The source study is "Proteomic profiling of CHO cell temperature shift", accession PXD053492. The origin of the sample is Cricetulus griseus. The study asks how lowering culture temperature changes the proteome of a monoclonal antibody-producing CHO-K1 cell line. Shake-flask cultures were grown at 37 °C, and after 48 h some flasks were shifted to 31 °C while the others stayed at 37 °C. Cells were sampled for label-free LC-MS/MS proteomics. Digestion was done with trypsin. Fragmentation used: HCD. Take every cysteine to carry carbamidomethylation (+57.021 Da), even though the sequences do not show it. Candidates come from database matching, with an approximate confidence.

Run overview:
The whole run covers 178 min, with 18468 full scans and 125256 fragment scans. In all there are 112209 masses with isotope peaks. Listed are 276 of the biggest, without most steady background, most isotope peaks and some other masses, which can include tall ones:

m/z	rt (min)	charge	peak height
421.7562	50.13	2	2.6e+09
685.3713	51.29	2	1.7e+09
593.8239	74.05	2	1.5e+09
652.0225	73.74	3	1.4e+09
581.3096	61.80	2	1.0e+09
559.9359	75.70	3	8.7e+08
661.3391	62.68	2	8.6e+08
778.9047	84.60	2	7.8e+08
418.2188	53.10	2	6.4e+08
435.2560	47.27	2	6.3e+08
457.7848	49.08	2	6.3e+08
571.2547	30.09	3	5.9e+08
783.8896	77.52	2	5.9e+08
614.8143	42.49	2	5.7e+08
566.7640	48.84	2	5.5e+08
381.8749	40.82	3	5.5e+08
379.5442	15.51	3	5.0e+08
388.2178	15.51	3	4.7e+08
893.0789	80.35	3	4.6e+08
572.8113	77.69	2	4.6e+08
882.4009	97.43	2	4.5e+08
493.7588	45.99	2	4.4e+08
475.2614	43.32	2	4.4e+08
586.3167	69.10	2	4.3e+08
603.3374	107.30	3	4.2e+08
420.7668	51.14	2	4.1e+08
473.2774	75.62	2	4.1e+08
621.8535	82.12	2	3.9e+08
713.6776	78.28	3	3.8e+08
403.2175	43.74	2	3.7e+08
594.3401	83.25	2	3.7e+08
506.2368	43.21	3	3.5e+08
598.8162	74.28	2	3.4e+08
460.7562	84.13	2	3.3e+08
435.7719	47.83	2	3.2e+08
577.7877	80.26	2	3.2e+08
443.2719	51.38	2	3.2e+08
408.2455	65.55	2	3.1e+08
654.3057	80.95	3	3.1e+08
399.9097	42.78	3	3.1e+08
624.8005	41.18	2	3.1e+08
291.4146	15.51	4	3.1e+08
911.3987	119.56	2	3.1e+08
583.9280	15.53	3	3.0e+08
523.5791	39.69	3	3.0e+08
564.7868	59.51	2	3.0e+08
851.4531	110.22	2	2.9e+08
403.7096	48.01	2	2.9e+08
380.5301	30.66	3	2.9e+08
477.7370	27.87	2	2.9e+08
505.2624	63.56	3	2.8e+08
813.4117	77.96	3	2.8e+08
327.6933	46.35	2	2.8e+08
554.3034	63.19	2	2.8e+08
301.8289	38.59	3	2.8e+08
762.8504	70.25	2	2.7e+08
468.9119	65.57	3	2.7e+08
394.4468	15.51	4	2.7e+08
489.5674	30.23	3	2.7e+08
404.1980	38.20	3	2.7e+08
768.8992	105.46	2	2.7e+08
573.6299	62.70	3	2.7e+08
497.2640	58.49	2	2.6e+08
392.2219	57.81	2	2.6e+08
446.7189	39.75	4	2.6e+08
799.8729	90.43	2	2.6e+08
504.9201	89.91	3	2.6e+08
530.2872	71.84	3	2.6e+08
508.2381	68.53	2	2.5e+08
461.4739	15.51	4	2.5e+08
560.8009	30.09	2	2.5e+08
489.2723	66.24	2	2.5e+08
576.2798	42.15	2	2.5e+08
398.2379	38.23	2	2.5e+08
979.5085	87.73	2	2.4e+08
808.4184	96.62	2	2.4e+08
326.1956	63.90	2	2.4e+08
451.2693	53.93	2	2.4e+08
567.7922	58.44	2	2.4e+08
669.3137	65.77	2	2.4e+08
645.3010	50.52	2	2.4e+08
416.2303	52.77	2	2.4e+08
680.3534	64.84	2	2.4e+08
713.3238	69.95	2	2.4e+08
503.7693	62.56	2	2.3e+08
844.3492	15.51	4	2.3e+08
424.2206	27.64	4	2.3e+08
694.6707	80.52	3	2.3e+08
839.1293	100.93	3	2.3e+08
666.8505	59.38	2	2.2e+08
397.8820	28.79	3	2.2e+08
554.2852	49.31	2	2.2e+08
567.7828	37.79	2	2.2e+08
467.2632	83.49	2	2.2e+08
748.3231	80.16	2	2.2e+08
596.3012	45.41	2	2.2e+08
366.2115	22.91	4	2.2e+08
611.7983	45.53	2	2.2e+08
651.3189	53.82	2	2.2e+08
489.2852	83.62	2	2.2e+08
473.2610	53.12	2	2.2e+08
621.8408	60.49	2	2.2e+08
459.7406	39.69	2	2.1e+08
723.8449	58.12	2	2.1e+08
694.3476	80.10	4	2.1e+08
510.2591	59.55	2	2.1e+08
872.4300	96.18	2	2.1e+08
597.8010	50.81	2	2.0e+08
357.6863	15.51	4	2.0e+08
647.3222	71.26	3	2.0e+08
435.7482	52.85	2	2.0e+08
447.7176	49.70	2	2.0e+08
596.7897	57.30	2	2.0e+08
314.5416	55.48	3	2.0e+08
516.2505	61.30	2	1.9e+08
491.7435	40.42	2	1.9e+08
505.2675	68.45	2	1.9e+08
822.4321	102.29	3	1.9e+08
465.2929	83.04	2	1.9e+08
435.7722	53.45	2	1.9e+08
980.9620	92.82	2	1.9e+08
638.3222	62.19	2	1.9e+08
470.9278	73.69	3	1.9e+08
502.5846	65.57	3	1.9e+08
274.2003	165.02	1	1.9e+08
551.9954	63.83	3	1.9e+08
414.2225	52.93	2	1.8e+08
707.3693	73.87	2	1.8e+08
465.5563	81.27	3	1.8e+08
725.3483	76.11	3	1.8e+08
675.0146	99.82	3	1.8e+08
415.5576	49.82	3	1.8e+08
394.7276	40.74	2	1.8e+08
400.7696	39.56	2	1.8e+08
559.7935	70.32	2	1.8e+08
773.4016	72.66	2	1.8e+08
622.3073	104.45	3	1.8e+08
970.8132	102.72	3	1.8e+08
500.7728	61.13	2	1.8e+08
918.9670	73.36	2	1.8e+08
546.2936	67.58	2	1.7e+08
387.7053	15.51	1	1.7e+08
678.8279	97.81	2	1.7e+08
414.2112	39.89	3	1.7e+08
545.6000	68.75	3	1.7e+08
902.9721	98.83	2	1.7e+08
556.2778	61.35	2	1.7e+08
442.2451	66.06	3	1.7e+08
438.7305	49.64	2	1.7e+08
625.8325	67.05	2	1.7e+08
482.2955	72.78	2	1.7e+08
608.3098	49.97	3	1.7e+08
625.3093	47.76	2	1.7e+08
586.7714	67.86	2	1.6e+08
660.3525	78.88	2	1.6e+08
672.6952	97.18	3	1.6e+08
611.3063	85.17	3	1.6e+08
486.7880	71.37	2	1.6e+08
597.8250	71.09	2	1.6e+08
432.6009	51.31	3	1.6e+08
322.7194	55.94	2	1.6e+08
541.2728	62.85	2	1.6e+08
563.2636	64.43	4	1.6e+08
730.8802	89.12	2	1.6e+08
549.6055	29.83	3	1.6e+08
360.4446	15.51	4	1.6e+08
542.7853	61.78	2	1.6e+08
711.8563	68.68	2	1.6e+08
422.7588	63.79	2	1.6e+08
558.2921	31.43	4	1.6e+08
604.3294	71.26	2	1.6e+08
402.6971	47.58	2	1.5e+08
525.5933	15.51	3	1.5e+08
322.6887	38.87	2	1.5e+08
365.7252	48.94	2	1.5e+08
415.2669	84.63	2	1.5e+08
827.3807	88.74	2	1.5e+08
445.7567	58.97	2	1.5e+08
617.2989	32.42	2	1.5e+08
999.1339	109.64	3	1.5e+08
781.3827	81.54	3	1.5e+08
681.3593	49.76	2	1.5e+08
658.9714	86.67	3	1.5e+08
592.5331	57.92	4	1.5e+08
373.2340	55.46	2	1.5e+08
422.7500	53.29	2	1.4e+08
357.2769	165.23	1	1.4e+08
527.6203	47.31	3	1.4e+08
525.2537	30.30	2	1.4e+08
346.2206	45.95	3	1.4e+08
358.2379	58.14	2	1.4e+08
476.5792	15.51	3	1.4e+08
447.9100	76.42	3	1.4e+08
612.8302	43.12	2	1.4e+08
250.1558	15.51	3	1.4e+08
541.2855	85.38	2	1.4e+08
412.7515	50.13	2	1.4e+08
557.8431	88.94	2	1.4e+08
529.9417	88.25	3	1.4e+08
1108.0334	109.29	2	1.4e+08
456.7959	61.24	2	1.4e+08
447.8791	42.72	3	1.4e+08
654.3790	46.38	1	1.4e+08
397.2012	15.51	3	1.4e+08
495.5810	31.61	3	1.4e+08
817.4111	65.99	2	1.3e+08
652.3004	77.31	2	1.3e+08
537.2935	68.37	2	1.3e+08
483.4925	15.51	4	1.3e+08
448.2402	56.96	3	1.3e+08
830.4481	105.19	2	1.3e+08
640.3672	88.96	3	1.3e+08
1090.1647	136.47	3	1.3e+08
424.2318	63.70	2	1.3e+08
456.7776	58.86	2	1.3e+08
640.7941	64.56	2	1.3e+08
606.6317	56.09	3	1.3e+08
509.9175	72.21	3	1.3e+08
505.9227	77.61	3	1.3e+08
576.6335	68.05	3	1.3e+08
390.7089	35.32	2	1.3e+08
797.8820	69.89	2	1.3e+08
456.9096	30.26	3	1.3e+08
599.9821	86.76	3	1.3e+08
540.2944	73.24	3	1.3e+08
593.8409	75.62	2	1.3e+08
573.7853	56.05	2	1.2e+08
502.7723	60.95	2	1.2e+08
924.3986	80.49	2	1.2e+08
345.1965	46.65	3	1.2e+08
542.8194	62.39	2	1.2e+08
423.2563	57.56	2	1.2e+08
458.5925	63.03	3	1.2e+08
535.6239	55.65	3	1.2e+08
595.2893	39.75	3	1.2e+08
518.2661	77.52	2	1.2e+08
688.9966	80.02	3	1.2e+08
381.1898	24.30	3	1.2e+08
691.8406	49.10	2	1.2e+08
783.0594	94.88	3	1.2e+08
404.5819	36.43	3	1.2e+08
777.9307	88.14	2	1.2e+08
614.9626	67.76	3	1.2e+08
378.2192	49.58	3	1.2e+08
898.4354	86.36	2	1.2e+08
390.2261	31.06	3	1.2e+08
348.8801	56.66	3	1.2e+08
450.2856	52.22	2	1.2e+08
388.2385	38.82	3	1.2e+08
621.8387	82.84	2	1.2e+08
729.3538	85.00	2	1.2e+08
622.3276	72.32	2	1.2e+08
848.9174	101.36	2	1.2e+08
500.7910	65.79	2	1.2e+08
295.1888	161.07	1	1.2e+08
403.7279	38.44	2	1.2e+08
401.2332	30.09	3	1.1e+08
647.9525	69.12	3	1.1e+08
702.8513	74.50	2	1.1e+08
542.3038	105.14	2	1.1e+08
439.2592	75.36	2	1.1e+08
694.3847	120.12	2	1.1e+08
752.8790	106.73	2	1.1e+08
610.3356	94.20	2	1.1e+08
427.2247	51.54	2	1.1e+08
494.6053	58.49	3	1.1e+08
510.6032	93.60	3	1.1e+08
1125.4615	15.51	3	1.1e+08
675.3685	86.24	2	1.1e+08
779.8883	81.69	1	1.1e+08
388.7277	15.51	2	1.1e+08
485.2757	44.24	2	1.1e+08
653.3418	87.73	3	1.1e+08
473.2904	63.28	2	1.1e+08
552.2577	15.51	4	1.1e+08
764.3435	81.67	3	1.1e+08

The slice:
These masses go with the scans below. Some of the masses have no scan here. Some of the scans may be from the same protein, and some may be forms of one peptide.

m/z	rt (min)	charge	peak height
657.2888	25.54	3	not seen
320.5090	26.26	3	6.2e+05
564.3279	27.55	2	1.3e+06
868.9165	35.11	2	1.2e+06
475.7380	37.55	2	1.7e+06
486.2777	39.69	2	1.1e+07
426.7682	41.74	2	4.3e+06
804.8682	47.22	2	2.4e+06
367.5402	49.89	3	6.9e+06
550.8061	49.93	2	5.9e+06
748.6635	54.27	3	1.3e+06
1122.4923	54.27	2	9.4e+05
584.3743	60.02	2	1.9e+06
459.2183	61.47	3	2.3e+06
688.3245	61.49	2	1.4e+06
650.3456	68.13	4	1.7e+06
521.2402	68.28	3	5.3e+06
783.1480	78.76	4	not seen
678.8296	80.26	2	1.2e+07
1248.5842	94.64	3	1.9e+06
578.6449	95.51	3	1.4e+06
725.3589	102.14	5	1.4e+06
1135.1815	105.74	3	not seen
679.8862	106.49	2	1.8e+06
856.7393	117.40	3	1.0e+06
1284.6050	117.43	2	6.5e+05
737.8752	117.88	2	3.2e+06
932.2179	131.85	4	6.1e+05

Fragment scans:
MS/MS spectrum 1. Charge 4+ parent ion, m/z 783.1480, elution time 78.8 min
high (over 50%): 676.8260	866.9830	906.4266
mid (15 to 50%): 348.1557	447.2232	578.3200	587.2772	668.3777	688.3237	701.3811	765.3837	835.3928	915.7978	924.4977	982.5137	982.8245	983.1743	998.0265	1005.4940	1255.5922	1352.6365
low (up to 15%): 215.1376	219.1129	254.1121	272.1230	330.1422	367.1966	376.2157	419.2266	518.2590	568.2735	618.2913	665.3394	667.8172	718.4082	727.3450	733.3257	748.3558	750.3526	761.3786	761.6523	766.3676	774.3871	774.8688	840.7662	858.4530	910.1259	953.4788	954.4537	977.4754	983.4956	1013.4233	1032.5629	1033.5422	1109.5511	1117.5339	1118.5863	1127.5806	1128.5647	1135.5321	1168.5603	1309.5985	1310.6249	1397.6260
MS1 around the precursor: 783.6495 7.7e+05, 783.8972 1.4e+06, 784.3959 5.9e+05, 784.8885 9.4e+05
First choice: SPSLPEHQSTAFDPAEVRPTPALPVETQK [probable]
Source protein: Chromosome alignment-maintaining phosphoprotein 1 (Champ1, A0A9J7EZD3)
Interpreted peaks: {"376.22": "y_3", "701.38": "y_6", "718.41": "y_13²⁺", "866.98": "y_16²⁺", "578.32": "y_16³⁺", "924.50": "y_17²⁺", "998.03": "y_18²⁺", "1033.54": "y_19²⁺", "1127.58": "y_21²⁺", "915.80": "y_25³⁺", "953.48": "y_26³⁺", "982.51": "y_27³⁺", "272.12": "b_3", "748.36": "b_7", "1135.53": "b_11", "568.27": "b_11²⁺", "1397.63": "b_13", "858.45": "y_16-NH3²⁺", "1118.59": "y_21-H2O²⁺", "254.11": "b_3-H2O", "367.20": "b_4-H2O", "1117.53": "b_11-H2O"}
Another precursor seems to contribute: ITPSYVAFTPEGER [z=2] - b_2 215.14, y_5 587.28, y_6 688.32, y_7 835.39, y_8 906.43, y_9 1005.49, y_10 1168.56, y_11 1255.59, y_12 1352.64

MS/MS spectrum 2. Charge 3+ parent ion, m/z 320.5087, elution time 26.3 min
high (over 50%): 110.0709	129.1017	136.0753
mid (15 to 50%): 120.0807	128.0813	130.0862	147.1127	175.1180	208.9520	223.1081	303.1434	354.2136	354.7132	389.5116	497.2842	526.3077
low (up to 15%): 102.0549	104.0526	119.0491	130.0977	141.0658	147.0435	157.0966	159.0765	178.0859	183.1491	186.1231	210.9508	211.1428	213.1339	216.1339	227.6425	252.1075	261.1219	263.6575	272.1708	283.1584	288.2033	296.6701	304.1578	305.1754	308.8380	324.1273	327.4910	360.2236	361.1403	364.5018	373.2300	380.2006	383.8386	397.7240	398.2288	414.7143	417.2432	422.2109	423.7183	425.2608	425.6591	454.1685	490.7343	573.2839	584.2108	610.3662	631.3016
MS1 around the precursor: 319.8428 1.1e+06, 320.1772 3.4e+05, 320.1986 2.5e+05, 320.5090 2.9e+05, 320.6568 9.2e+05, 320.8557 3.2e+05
First choice: unidentified

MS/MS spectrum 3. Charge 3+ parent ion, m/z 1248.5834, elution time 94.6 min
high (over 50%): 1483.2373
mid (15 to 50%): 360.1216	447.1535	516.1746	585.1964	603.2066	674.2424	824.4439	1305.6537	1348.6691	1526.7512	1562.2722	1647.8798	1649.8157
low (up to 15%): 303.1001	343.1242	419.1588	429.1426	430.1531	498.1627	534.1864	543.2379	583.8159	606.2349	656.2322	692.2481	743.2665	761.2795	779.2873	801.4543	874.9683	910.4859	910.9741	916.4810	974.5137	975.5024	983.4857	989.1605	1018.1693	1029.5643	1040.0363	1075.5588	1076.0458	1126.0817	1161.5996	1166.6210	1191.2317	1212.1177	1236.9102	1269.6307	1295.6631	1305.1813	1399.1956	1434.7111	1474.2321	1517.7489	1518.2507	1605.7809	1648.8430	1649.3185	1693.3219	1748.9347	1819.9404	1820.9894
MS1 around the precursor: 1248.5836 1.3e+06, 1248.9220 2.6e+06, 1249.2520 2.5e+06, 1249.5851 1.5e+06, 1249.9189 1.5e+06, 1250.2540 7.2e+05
First choice: (+42.01)-MEGSSSASPATSADTATAMQATPAALEHLDQEQIKR [confident]
Source protein: Ribosomal L1 domain-containing protein 1 (Rsl1d1, G3GWL7)
Interpreted peaks: {"801.45": "y_6", "916.48": "y_7", "1029.56": "y_8", "1166.62": "y_9", "583.82": "y_9²⁺", "1295.66": "y_10", "1647.88": "y_14", "824.44": "y_14²⁺", "1748.93": "y_15", "874.97": "y_15²⁺", "910.49": "y_16²⁺", "974.51": "y_17²⁺", "1040.04": "y_18²⁺", "1075.56": "y_19²⁺", "1126.08": "y_20²⁺", "1161.60": "y_21²⁺", "1212.12": "y_22²⁺", "1269.63": "y_23²⁺", "1348.67": "y_25²⁺", "1399.20": "y_26²⁺", "1434.71": "y_27²⁺", "1483.24": "y_28²⁺", "1526.75": "y_29²⁺", "1562.27": "y_30²⁺", "1605.78": "y_31²⁺", "1649.32": "y_32²⁺", "303.10": "b_2", "360.12": "b_3", "447.15": "b_4", "534.19": "b_5", "692.25": "b_7", "779.29": "b_8", "1474.23": "y_28-H2O²⁺", "1517.75": "y_29-H2O²⁺", "1518.25": "y_29-NH3²⁺", "429.14": "b_4-H2O", "516.17": "b_5-H2O", "603.21": "b_6-H2O", "674.24": "b_7-H2O", "761.28": "b_8-H2O", "419.16": "a_4", "543.24": "internal PATSAD"}

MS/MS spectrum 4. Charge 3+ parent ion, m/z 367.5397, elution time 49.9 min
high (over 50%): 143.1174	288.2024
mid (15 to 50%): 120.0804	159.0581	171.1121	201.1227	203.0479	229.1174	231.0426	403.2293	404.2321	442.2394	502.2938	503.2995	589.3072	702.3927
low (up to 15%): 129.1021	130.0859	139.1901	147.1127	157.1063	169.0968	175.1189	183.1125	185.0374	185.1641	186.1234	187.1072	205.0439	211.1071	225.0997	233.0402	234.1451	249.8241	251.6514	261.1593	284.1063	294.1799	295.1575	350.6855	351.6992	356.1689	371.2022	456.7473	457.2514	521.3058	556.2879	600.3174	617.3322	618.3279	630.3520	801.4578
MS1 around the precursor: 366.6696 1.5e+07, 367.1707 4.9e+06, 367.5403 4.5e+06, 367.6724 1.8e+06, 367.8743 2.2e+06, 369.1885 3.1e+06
First choice: AVEVLFAHSK [confident]
Source protein: Ribosomal L1 domain-containing protein 1 (Rsl1d1, G3GWL7)
Interpreted peaks: {"147.11": "y_1", "234.15": "y_2", "371.20": "y_3", "442.24": "y_4", "589.31": "y_5", "295.16": "y_5²⁺", "702.39": "y_6", "351.70": "y_6²⁺", "801.46": "y_7", "171.11": "b_2", "129.10": "y_1-H2O", "130.09": "y_1-NH3", "456.75": "y_8-H2O²⁺", "143.12": "a_2", "356.17": "internal FAH", "120.08": "Imm-F"}

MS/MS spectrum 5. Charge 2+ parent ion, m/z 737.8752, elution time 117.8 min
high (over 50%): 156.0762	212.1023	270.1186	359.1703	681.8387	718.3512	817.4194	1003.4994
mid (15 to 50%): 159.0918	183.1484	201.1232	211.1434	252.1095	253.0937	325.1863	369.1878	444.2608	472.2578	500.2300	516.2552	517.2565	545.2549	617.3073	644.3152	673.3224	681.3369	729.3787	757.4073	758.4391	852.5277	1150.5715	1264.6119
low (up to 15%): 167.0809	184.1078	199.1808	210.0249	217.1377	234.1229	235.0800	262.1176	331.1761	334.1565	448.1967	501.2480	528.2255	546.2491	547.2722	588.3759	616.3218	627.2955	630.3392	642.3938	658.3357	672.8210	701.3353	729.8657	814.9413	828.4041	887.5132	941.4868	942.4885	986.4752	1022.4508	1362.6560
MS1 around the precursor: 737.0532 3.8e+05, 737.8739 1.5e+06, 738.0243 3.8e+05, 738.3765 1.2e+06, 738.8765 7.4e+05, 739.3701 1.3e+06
First choice: IPNFWVTTFVNH [confident]
Source protein: Protein SET (Set, A0A3L7HDL6)
Interpreted peaks: {"156.08": "y_1", "270.12": "y_2", "369.19": "y_3", "516.26": "y_4", "617.31": "y_5", "718.35": "y_6", "817.42": "y_7", "1003.50": "y_8", "1150.57": "y_9", "1264.61": "y_10", "681.34": "y_11²⁺", "211.14": "b_2", "325.19": "b_3", "472.26": "b_4", "658.34": "b_5", "757.41": "b_6", "252.11": "y_2-H2O", "253.09": "y_2-NH3", "701.34": "y_6-NH3", "986.48": "y_8-NH3", "672.82": "y_11-NH3²⁺", "941.49": "b_8-H2O", "183.15": "a_2", "444.26": "a_4", "630.34": "a_5", "184.11": "internal PN-CO", "201.12": "internal VT", "212.10": "internal PN", "234.12": "internal NF-CO", "262.12": "internal NF", "334.16": "internal FW", "359.17": "internal PNF", "448.20": "internal NFW", "644.32": "internal PNFWV", "159.09": "Imm-W", "673.32": "y_11-NH3²⁺+i", "681.84": "y_11²⁺+i", "942.49": "b_8-H2O+i"}

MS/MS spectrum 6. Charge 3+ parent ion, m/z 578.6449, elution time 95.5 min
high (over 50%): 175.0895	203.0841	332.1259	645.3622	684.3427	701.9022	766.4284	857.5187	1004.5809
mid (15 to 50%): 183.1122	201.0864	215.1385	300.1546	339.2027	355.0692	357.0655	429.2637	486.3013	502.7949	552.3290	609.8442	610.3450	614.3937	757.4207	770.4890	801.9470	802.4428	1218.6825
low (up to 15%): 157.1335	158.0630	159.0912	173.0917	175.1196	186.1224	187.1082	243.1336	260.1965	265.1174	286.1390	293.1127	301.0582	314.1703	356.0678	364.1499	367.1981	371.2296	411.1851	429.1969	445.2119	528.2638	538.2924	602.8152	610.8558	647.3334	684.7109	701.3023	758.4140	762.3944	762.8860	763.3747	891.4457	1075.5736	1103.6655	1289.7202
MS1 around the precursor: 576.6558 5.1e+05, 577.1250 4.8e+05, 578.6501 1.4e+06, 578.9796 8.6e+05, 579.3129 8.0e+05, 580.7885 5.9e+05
First choice: MAELADVFSGVKPLTR [confident]
Source protein: WASH complex subunit 5 (Washc5, A0A9J7K1W0)
Interpreted peaks: {"175.12": "y_1", "486.30": "y_4", "614.39": "y_5", "770.49": "y_7", "857.52": "y_8", "429.26": "y_8²⁺", "1004.58": "y_9", "502.79": "y_9²⁺", "1103.67": "y_10", "552.33": "y_10²⁺", "1218.68": "y_11", "609.84": "y_11²⁺", "1289.72": "y_12", "645.36": "y_12²⁺", "701.90": "y_13²⁺", "766.43": "y_14²⁺", "801.95": "y_15²⁺", "203.08": "b_2", "332.13": "b_3", "445.21": "b_4", "186.12": "y_3-H2O²⁺", "757.42": "y_14-H2O²⁺", "175.09": "a_2", "173.09": "internal AE-CO", "201.09": "internal AE", "215.14": "internal LT", "243.13": "internal EL", "286.14": "internal ADV", "300.15": "internal LAD", "314.17": "internal AEL", "429.20": "internal ELAD", "610.35": "y_11²⁺+i", "802.44": "y_15²⁺+i"}

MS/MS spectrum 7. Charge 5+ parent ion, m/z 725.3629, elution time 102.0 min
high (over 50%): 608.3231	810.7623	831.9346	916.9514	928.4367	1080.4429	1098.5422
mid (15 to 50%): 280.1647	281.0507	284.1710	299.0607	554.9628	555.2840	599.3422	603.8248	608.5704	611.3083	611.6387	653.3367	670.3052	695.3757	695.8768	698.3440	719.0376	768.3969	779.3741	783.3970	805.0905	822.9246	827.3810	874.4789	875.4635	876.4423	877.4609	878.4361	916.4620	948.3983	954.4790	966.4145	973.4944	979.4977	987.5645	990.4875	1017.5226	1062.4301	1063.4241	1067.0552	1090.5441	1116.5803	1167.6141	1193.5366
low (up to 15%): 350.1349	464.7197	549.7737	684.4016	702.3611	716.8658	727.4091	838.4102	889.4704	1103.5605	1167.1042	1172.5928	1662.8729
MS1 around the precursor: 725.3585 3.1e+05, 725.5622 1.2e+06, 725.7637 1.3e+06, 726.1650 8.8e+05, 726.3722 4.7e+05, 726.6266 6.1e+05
First choice: EDSKLDYDNIPTVVFSHPPIGTVGLTEDEAVHK [probable]
Source protein: Glutathione reductase (Gsr, A0A3L7IJ87)
Interpreted peaks: {"284.17": "y_2", "698.34": "y_6", "827.38": "y_7", "928.44": "y_8", "464.72": "y_8²⁺", "1098.54": "y_10", "549.77": "y_10²⁺", "783.40": "y_15²⁺", "1662.87": "y_16", "831.93": "y_16²⁺", "554.96": "y_16³⁺", "1017.52": "y_19²⁺", "1067.06": "y_20²⁺", "1116.58": "y_21²⁺", "1167.10": "y_22²⁺", "810.76": "y_23³⁺", "966.41": "b_8", "1080.44": "b_9", "1193.54": "b_10", "822.92": "y_16-H2O²⁺", "555.28": "b_5-H2O", "670.31": "b_6-H2O", "948.40": "b_8-H2O", "1062.43": "b_9-H2O", "1063.42": "b_9-NH3", "1167.61": "y_22²⁺+i"}
Another precursor seems to contribute: GYELLFQPEVVR [z=2] - b_3 350.13, y_6 727.41, y_7 874.48, y_8 987.56

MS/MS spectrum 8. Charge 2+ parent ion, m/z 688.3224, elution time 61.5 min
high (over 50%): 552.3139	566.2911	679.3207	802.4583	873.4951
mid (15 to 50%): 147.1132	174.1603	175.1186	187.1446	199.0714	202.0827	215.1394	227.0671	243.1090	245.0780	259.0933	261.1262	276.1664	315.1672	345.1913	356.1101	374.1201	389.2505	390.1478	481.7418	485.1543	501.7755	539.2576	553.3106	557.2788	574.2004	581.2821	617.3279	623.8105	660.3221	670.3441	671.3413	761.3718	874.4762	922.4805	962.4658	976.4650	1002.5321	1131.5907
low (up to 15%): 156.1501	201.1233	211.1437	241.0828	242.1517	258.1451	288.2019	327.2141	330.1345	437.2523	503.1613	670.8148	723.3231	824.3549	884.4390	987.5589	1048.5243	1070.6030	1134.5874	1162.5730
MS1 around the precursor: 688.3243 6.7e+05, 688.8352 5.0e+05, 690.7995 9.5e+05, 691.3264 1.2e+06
First choice: EDEEALHYLTR [confident]
Source protein: Protein SET (Set, A0A3L7HDL6)
Interpreted peaks: {"175.12": "y_1", "276.17": "y_2", "389.25": "y_3", "552.31": "y_4", "345.19": "y_5²⁺", "802.46": "y_6", "873.50": "y_7", "437.25": "y_7²⁺", "1002.53": "y_8", "501.78": "y_8²⁺", "1131.59": "y_9", "566.29": "y_9²⁺", "623.81": "y_10²⁺", "245.08": "b_2", "374.12": "b_3", "503.16": "b_4", "574.20": "b_5", "824.35": "b_7", "557.28": "y_9-H2O²⁺", "227.07": "b_2-H2O", "356.11": "b_3-H2O", "485.15": "b_4-H2O", "679.32": "p-H2O²⁺", "187.14": "internal LT-CO", "215.14": "internal LT", "241.08": "internal EE-H2O", "259.09": "internal EE"}

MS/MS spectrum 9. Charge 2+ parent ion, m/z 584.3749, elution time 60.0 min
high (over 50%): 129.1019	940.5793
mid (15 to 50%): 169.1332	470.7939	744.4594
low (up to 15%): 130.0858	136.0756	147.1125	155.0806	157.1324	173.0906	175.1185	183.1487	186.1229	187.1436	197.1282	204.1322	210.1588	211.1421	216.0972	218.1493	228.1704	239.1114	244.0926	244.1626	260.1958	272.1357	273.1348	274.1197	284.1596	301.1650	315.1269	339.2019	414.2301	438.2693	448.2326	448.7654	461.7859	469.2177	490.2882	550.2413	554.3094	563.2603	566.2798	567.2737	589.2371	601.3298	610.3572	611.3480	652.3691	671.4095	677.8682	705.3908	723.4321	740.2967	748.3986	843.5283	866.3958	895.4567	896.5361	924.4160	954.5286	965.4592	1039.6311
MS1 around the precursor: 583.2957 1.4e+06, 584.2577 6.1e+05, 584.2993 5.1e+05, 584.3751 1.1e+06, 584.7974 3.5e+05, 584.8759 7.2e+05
First choice: KVPVSVNLLAK [confident]
Source protein: Ribosomal L1 domain-containing protein 1 (Rsl1d1, G3GWL7)
Interpreted peaks: {"147.11": "y_1", "218.15": "y_2", "744.46": "y_7", "843.53": "y_8", "940.58": "y_9", "470.79": "y_9²⁺", "228.17": "b_2", "129.10": "y_1-H2O", "130.09": "y_1-NH3", "461.79": "y_9-H2O²⁺", "210.16": "b_2-H2O", "211.14": "b_2-NH3", "284.16": "internal PVS", "610.36": "internal PVSVNL"}

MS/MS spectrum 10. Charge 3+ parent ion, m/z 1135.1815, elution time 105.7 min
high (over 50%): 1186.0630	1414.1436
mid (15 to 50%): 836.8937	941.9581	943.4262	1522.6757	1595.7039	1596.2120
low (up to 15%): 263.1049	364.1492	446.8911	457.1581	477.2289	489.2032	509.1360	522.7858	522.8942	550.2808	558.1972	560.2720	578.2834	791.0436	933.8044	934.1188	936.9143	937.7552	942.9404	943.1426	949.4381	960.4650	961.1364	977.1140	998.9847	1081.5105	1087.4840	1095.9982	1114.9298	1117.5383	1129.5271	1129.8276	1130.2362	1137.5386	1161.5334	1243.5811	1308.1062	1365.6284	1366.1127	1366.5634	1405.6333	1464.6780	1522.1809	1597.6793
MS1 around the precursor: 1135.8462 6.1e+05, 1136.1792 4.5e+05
First choice: unknown

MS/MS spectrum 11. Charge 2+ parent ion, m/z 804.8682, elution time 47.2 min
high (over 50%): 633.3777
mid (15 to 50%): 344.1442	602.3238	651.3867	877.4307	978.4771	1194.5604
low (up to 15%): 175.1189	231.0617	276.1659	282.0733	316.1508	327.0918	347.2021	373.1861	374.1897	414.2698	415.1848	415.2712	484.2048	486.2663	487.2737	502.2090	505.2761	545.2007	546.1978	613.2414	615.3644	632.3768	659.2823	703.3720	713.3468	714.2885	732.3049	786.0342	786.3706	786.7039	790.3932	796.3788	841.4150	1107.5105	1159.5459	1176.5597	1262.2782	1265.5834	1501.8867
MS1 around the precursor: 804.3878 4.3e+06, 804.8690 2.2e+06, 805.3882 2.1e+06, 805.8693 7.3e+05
First choice: DDLASETSSTPGTATR [confident]
Source protein: Ribosomal L1 domain-containing protein 1 (Rsl1d1, G3GWL7)
Interpreted peaks: {"175.12": "y_1", "276.17": "y_2", "347.20": "y_3", "505.28": "y_5", "602.32": "y_6", "703.37": "y_7", "790.39": "y_8", "877.43": "y_9", "978.48": "y_10", "1107.51": "y_11", "1194.56": "y_12", "1265.58": "y_13", "231.06": "b_2", "344.14": "b_3", "415.18": "b_4", "502.21": "b_5", "732.30": "b_7", "1176.56": "y_12-H2O", "484.20": "b_5-H2O", "613.24": "b_6-H2O", "714.29": "b_7-H2O", "316.15": "a_3"}

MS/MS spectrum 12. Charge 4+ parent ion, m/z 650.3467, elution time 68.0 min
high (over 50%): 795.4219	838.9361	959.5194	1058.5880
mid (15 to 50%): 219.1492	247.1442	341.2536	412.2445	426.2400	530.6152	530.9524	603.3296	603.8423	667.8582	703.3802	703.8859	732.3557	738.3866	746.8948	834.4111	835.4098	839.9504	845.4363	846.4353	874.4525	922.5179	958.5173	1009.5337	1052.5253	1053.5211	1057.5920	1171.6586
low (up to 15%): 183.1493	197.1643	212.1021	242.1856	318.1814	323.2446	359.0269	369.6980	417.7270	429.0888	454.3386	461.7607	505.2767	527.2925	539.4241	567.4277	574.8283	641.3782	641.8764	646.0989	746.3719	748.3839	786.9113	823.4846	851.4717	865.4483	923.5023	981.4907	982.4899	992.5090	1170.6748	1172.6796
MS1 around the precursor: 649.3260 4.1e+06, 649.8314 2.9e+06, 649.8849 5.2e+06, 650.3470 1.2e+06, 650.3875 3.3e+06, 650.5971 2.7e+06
First choice: AADRLPNLASPSAEGPPRPSLGTAPR [probable]
Source protein: Target of Myb protein 1 isoform X1 (Tom1, A0A9J7FQP2)
Interpreted peaks: {"574.83": "y_11²⁺", "667.86": "y_13²⁺", "703.38": "y_14²⁺", "746.89": "y_15²⁺", "795.42": "y_16²⁺", "530.62": "y_16³⁺", "838.94": "y_17²⁺", "874.45": "y_18²⁺", "527.29": "b_5", "738.39": "b_7", "369.70": "b_7²⁺", "851.47": "b_8", "426.24": "b_8²⁺", "922.52": "b_9", "461.76": "b_9²⁺", "1009.53": "b_10", "505.28": "b_10²⁺", "786.91": "y_16-NH3²⁺", "865.45": "y_18-H2O²⁺", "417.73": "b_8-NH3²⁺", "992.51": "b_10-NH3", "212.10": "internal PN", "530.95": "y_16³⁺+i", "703.89": "y_14²⁺+i"}
Another precursor seems to contribute: KLVILEGELER [z=2] - b_2 242.19, b_3 341.25, b_4 454.34, y_6 732.36, y_7 845.44, y_8 958.52, y_9 1057.59, y_10 1170.67

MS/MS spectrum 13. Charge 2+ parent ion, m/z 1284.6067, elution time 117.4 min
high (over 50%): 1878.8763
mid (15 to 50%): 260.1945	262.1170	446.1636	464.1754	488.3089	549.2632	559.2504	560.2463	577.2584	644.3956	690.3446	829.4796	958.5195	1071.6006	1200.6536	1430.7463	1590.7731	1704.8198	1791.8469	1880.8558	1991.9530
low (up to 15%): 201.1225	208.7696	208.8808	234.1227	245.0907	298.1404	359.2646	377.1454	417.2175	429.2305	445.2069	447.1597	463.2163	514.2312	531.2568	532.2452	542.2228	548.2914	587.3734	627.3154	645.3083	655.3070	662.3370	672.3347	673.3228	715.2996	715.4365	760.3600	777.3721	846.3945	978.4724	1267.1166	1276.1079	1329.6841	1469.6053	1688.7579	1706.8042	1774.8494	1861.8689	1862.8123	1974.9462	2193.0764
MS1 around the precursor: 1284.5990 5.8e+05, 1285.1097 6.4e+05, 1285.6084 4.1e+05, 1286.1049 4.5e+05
First choice: NFDSLISSNCTEELENAGVEVLK [confident]
Source protein: Glutathione reductase (Gsr, A0A3L7IJ87)
Interpreted peaks: {"260.19": "y_2", "359.26": "y_3", "488.31": "y_4", "587.37": "y_5", "644.40": "y_6", "715.44": "y_7", "829.48": "y_8", "958.52": "y_9", "1071.60": "y_10", "1200.65": "y_11", "1329.68": "y_12", "1430.75": "y_13", "1590.77": "y_14", "1704.82": "y_15", "1791.85": "y_16", "1878.88": "y_17", "1991.95": "y_18", "262.12": "b_2", "377.15": "b_3", "464.18": "b_4", "577.26": "b_5", "690.34": "b_6", "777.37": "b_7", "1774.85": "y_16-NH3", "1861.87": "y_17-NH3", "1974.95": "y_18-NH3", "245.09": "b_2-NH3", "446.16": "b_4-H2O", "447.16": "b_4-NH3", "559.25": "b_5-H2O", "672.33": "b_6-H2O", "673.32": "b_6-NH3", "760.36": "b_7-NH3", "846.39": "b_8-H2O", "234.12": "a_2", "549.26": "a_5", "1276.11": "p-NH3²⁺", "201.12": "internal SL", "429.23": "internal DSLI", "463.22": "internal FDSL"}

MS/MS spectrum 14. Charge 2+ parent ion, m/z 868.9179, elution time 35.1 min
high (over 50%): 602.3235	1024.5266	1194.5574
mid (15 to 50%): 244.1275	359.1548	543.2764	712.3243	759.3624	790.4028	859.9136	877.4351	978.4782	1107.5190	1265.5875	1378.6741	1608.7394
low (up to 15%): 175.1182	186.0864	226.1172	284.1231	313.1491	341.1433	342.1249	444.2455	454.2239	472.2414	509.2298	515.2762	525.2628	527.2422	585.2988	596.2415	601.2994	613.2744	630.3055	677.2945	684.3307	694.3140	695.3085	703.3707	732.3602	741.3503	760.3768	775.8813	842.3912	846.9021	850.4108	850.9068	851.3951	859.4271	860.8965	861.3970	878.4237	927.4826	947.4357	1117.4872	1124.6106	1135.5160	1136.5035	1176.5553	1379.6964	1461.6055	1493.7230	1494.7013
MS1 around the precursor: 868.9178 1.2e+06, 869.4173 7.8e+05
Compared with scan 11, the neutral mass is about 128.10 Da heavier. Shared peaks include that scan's y_6, y_7, y_8, y_9, y_10, y_11, y_12 and y_13. Moved by the same mass: that scan's b_2 to 359.15 (b_3 here), b_3 to 472.24 (b_4 here), b_4 to 543.28 (b_5 here), b_5 to 630.31 (b_6 here).
First choice: KDDLASETSSTPGTATR [confident]
Source protein: Ribosomal L1 domain-containing protein 1 (Rsl1d1, G3GWL7)
Interpreted peaks: {"175.12": "y_1", "602.32": "y_6", "703.37": "y_7", "790.40": "y_8", "877.44": "y_9", "978.48": "y_10", "1107.52": "y_11", "1194.56": "y_12", "1265.59": "y_13", "1378.67": "y_14", "1493.72": "y_15", "1608.74": "y_16", "244.13": "b_2", "359.15": "b_3", "472.24": "b_4", "543.28": "b_5", "630.31": "b_6", "759.36": "b_7", "947.44": "b_9", "1135.52": "b_11", "585.30": "y_6-NH3", "859.43": "y_9-H2O", "1176.56": "y_12-H2O", "226.12": "b_2-H2O", "341.14": "b_3-H2O", "342.12": "b_3-NH3", "454.22": "b_4-H2O", "525.26": "b_5-H2O", "613.27": "b_6-NH3", "741.35": "b_7-H2O", "842.39": "b_8-H2O", "509.23": "b_10-NH3²⁺", "1117.49": "b_11-H2O", "444.25": "a_4", "859.91": "p-H2O²⁺"}

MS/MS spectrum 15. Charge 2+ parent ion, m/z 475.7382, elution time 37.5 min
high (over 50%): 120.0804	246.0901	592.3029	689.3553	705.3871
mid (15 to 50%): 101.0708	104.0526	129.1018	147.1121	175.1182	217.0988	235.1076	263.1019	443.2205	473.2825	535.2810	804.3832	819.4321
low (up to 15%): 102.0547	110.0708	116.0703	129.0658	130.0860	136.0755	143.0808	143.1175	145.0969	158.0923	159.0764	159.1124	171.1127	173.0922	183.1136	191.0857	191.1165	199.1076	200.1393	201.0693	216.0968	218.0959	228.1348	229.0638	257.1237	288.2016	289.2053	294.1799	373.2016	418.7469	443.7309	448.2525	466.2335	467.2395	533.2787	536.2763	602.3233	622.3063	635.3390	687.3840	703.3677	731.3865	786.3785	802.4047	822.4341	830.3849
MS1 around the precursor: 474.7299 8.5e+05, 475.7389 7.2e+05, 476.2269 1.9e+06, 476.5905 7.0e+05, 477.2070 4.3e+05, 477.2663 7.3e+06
First choice: MNLGSSSVR [confident]
Source protein: Target of Myb protein 1 isoform X1 (Tom1, A0A9J7FQP2)
Interpreted peaks: {"175.12": "y_1", "448.25": "y_4", "535.28": "y_5", "592.30": "y_6", "705.39": "y_7", "819.43": "y_8", "246.09": "b_2", "158.09": "y_1-NH3", "687.38": "y_7-H2O", "802.40": "y_8-NH3", "229.06": "b_2-NH3", "218.10": "a_2", "104.05": "Imm-M"}
Another precursor seems to contribute: FDSEGQLR [z=2] - b_2 263.10, y_2 288.20, y_4 473.28, y_5 602.32, y_6 689.36, y_7 804.38

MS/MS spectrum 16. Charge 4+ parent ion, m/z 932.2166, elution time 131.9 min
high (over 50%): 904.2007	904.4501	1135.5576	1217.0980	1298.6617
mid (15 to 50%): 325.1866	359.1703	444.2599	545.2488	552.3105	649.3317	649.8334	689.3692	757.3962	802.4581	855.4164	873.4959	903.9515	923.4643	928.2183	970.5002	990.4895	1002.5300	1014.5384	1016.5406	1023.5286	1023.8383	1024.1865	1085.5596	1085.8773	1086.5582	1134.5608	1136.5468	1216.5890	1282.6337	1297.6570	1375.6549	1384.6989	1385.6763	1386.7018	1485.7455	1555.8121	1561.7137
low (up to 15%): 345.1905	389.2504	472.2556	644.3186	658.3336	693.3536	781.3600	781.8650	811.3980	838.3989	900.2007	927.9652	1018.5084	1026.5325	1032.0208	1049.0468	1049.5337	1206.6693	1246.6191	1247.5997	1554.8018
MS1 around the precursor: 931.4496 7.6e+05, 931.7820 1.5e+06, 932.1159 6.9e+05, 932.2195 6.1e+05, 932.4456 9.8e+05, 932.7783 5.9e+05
Compared with scan 5, this peptide measures about 2251.10 Da heavier. Shared peaks include that scan's b_3, b_4, b_5 and b_6.
First choice: IPNFWVTTFVNHPQVSALLGEEDEEALHYLTR [confident]
Source protein: Protein SET (Set, A0A3L7HDL6)
Interpreted peaks: {"389.25": "y_3", "552.31": "y_4", "689.37": "y_5", "345.19": "y_5²⁺", "802.46": "y_6", "873.50": "y_7", "1002.53": "y_8", "1246.62": "y_10", "1375.65": "y_11", "1561.71": "y_13", "781.36": "y_13²⁺", "649.33": "y_17³⁺", "1135.56": "y_20²⁺", "990.49": "y_26³⁺", "1023.53": "y_27³⁺", "1085.56": "y_28³⁺", "1134.56": "y_29³⁺", "903.95": "y_31⁴⁺", "325.19": "b_3", "472.26": "b_4", "658.33": "b_5", "757.40": "b_6", "1026.53": "b_18²⁺", "444.26": "a_4", "927.97": "p-NH3⁴⁺", "359.17": "internal PNF", "545.25": "internal PNFW", "644.32": "internal PNFWV", "781.87": "y_13²⁺+i", "904.20": "y_31⁴⁺+i", "904.45": "y_31⁴⁺+2i", "928.22": "p-NH3⁴⁺+i"}

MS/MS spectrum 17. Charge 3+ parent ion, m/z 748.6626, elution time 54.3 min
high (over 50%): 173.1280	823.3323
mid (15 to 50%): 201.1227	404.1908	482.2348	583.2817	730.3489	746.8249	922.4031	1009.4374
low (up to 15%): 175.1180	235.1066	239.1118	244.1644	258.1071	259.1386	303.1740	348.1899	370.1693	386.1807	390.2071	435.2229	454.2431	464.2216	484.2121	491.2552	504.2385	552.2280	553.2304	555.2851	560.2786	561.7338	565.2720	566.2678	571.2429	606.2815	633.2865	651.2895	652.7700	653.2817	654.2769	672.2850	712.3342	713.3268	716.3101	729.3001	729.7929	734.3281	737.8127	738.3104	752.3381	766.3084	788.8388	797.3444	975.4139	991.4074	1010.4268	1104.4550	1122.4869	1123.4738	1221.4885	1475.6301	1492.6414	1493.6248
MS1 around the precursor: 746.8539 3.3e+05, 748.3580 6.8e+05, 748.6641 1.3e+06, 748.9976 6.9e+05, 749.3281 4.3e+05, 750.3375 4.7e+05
First choice: TVFSSETPSGQNSVGCDTSQR [confident]
Source protein: Target of Myb protein 1 isoform X1 (Tom1, A0A9J7FQP2)
Interpreted peaks: {"175.12": "y_1", "303.17": "y_2", "390.21": "y_3", "491.26": "y_4", "606.28": "y_5", "766.31": "y_6", "823.33": "y_7", "922.40": "y_8", "1009.44": "y_9", "1123.47": "y_10", "1492.64": "y_14", "746.82": "y_14²⁺", "797.34": "y_15²⁺", "201.12": "b_2", "348.19": "b_3", "435.22": "b_4", "651.29": "b_6", "752.34": "b_7", "991.41": "y_9-H2O", "553.23": "y_10-H2O²⁺", "1475.63": "y_14-NH3", "737.81": "y_14-H2O²⁺", "738.31": "y_14-NH3²⁺", "788.84": "y_15-NH3²⁺", "504.24": "b_5-H2O", "633.29": "b_6-H2O", "734.33": "b_7-H2O", "173.13": "a_2", "1122.49": "p²⁺", "235.11": "internal FS", "370.17": "internal PSGQ", "484.21": "internal PSGQN", "571.24": "internal PSGQNS"}

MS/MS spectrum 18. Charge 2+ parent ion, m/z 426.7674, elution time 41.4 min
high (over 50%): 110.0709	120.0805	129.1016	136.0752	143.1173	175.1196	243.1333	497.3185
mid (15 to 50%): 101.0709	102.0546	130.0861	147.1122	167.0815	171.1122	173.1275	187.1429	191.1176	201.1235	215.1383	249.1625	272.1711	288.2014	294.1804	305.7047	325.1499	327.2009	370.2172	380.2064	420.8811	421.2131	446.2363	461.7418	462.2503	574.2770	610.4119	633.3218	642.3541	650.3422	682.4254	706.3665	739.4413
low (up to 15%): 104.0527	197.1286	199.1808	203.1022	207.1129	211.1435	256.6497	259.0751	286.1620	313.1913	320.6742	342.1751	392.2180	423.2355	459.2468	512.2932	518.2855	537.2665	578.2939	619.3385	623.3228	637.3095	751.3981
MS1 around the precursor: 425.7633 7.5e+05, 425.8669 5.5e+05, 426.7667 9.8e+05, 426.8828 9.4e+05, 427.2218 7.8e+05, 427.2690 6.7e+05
First choice: LELPKPR [probable]
Source protein: AN1-type zinc finger protein 1 (Zfand1, A0A9J7FA77)
Interpreted peaks: {"175.12": "y_1", "272.17": "y_2", "497.32": "y_4", "249.16": "y_4²⁺", "305.70": "y_5²⁺", "739.44": "y_6", "243.13": "b_2", "215.14": "a_2", "102.05": "Imm-E"}

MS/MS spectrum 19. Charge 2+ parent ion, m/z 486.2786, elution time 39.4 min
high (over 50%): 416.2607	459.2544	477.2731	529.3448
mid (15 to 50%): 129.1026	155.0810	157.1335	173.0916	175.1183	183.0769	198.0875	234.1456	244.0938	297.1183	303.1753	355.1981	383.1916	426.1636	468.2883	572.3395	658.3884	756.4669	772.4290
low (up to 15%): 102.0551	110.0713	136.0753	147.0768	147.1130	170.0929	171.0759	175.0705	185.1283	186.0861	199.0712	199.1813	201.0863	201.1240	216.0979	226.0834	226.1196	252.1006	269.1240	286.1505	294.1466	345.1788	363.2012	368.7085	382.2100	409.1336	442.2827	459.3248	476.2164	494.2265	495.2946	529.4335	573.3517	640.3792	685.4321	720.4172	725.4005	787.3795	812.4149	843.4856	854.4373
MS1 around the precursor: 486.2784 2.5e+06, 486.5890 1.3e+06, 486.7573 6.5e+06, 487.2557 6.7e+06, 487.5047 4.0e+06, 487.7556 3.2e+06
First choice: QSALLPQSK [confident]
Source protein: Protein SET (Set, A0A3L7HDL6)
Interpreted peaks: {"147.11": "y_1", "234.15": "y_2", "459.25": "y_4", "572.34": "y_5", "685.43": "y_6", "756.47": "y_7", "843.49": "y_8", "216.10": "b_2", "129.10": "y_1-H2O", "345.18": "y_3-NH3", "198.09": "b_2-H2O", "199.07": "b_2-NH3", "269.12": "b_3-H2O", "382.21": "b_4-H2O", "383.19": "b_4-NH3", "495.29": "b_5-H2O", "720.42": "b_7-H2O", "477.27": "p-H2O²⁺"}

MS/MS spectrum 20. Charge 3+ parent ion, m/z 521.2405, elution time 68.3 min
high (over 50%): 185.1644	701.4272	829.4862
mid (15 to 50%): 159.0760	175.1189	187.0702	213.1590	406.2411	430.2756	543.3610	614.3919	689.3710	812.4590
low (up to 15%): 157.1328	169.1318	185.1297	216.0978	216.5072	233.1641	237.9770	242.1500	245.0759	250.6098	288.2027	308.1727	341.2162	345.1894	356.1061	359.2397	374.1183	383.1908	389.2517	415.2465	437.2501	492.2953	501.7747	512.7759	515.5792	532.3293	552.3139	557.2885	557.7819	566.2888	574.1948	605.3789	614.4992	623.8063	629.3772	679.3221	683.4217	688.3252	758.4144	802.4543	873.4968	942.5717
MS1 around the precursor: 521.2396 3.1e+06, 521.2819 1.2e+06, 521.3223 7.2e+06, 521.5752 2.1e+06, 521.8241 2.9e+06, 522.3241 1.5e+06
Against scan 8, this peptide measures about 186.07 Da heavier. Recurring here: scan 8's y_4, y_5²⁺, y_6, y_7, y_7²⁺, y_8²⁺, y_9²⁺ and y_10²⁺.
First choice: GEEDEEALHYLTR [confident]
Source protein: Protein SET (Set, A0A3L7HDL6)
Interpreted peaks: {"175.12": "y_1", "389.25": "y_3", "552.31": "y_4", "689.37": "y_5", "345.19": "y_5²⁺", "802.45": "y_6", "873.50": "y_7", "437.25": "y_7²⁺", "501.77": "y_8²⁺", "566.29": "y_9²⁺", "623.81": "y_10²⁺", "688.33": "y_11²⁺", "187.07": "b_2", "557.29": "y_9-H2O²⁺", "557.78": "y_9-NH3²⁺", "679.32": "y_11-H2O²⁺", "159.08": "a_2", "356.11": "internal EED-H2O", "374.12": "internal EED"}

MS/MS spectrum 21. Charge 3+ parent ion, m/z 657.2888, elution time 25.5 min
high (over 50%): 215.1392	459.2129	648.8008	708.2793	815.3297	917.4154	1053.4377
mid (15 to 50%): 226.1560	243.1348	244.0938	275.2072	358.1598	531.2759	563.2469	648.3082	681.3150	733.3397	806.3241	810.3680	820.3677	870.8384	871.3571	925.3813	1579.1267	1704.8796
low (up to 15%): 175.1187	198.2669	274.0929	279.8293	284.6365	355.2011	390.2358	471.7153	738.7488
First choice: KPEPDGGEDQPSDSPAESK [confident]
Source protein: ubiquitinyl hydrolase 1 (Otud7b, A0A9J7H8V6)
Interpreted peaks: {"531.28": "y_5", "733.34": "y_7", "820.37": "y_8", "917.42": "y_9", "459.21": "y_9²⁺", "226.16": "b_2", "355.20": "b_3", "681.32": "b_7", "810.37": "b_8", "925.38": "b_9", "1053.44": "b_10", "358.16": "y_7-H2O²⁺", "244.09": "internal DQ"}

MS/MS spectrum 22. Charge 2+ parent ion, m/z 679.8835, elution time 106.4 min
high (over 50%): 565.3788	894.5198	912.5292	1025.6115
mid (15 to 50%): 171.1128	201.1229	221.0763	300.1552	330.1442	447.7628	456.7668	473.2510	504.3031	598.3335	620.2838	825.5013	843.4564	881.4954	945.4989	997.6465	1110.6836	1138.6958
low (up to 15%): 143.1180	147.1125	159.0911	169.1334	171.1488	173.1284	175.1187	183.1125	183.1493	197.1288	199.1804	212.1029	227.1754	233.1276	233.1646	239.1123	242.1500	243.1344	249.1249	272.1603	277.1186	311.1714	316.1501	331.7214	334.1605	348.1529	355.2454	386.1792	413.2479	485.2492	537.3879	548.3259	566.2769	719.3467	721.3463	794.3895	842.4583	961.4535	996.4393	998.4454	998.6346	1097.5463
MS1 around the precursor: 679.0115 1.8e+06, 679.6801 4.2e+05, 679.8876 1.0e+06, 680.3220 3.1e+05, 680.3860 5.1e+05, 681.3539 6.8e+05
First choice: VRVPLPYSILSD [confident]
Source protein: Ribosomal L1 domain-containing protein 1 (Rsl1d1, G3GWL7)
Interpreted peaks: {"221.08": "y_2", "334.16": "y_3", "794.39": "y_7", "355.25": "b_3", "565.38": "b_5", "331.72": "b_6²⁺", "825.50": "b_7", "413.25": "b_7²⁺", "912.53": "b_8", "456.77": "b_8²⁺", "1025.61": "b_9", "1138.70": "b_10", "316.15": "y_3-H2O", "894.52": "b_8-H2O", "447.76": "b_8-H2O²⁺", "504.30": "b_9-H2O²⁺", "537.39": "a_5", "169.13": "internal VP-CO", "173.13": "internal SI-CO", "183.11": "internal SI-H2O", "197.13": "internal VP", "199.18": "internal IL-CO", "201.12": "internal SI", "227.18": "internal IL", "330.14": "internal PYS-H2O", "348.15": "internal PYS"}

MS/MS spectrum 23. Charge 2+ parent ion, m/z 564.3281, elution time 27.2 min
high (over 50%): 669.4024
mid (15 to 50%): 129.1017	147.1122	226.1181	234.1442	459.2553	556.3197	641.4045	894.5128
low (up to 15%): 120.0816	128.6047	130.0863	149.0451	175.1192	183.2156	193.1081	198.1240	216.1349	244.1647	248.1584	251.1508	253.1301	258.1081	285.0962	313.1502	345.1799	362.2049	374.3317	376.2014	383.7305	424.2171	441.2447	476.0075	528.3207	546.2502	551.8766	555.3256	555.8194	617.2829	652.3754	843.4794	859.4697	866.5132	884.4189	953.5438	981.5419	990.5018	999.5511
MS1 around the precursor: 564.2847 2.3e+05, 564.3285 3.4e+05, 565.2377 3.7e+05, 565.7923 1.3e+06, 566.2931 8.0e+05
Relative to scan 19, this peptide measures about 156.10 Da heavier. Recurring here: that scan's y_1, y_2 and y_4.
First choice: RQSALLPQSK [confident]
Source protein: Protein SET (Set, A0A3L7HDL6)
Interpreted peaks: {"147.11": "y_1", "234.14": "y_2", "362.20": "y_3", "459.26": "y_4", "556.32": "b_5", "669.40": "b_6", "383.73": "b_7²⁺", "894.51": "b_8", "981.54": "b_9", "129.10": "y_1-H2O", "130.09": "y_1-NH3", "216.13": "y_2-H2O", "345.18": "y_3-NH3", "441.24": "y_4-H2O", "953.54": "y_9-H2O", "652.38": "b_6-NH3", "528.32": "a_5", "641.40": "a_6", "866.51": "a_8", "555.33": "p-H2O²⁺", "555.82": "p-NH3²⁺", "198.12": "internal PQ-CO", "226.12": "internal PQ", "313.15": "internal PQS"}

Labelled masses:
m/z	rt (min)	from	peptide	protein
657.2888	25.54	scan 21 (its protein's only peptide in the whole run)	KPEPDGGEDQPSDSPAESK	Otud7b (rests on one peptide)
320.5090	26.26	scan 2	unlabelled	-
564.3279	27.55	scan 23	RQSALLPQSK	Set
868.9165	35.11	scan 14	KDDLASETSSTPGTATR	Rsl1d1
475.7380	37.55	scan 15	MNLGSSSVR	Tom1
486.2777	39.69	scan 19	QSALLPQSK	Set
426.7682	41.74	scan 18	LELPKPR	Zfand1
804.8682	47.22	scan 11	DDLASETSSTPGTATR	Rsl1d1
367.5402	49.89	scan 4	AVEVLFAHSK	Rsl1d1
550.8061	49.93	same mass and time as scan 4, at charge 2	AVEVLFAHSK	Rsl1d1
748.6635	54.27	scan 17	TVFSSETPSGQNSVGCDTSQR	Tom1
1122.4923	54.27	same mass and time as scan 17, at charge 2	TVFSSETPSGQNSVGCDTSQR	Tom1
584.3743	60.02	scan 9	KVPVSVNLLAK	Rsl1d1
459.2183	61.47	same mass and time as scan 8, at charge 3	EDEEALHYLTR	Set
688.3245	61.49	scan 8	EDEEALHYLTR	Set
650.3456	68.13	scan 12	AADRLPNLASPSAEGPPRPSLGTAPR	Tom1
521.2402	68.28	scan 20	GEEDEEALHYLTR	Set
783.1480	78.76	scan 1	SPSLPEHQSTAFDPAEVRPTPALPVETQK	Champ1
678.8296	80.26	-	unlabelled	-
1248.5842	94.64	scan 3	(+42.01)-MEGSSSASPATSADTATAMQATPAALEHLDQEQIKR	Rsl1d1
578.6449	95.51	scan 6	MAELADVFSGVKPLTR	Washc5
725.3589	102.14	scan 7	EDSKLDYDNIPTVVFSHPPIGTVGLTEDEAVHK	Gsr
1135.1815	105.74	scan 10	unlabelled	-
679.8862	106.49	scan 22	VRVPLPYSILSD	Rsl1d1
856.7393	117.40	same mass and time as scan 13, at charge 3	NFDSLISSNCTEELENAGVEVLK	Gsr
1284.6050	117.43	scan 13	NFDSLISSNCTEELENAGVEVLK	Gsr
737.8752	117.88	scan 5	IPNFWVTTFVNH	Set
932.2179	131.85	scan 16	IPNFWVTTFVNHPQVSALLGEEDEEALHYLTR	Set

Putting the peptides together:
- Scans 3, 4, 9, 11, 14 and 22: 6 peptides of Ribosomal L1 domain-containing protein 1 (Rsl1d1, G3GWL7). These scans cover residues 1-46, 77-88, 174-184 and 306-322 of its 442 residues.
- Scans 5, 8, 16, 19, 20 and 23: 6 peptides of Protein SET (Set, A0A3L7HDL6). These scans cover residues 5-14 and 90-121 of its 289 residues.
- Scans 7 and 13: 2 peptides of Glutathione reductase (Gsr, A0A3L7IJ87). These scans cover residues 245-267 and 378-410 of its 498 residues.
- Scans 12, 15 and 17: 3 peptides of Target of Myb protein 1 isoform X1 (Tom1, A0A9J7FQP2). These scans cover residues 193-213, 367-375 and 478-503 of its 517 residues.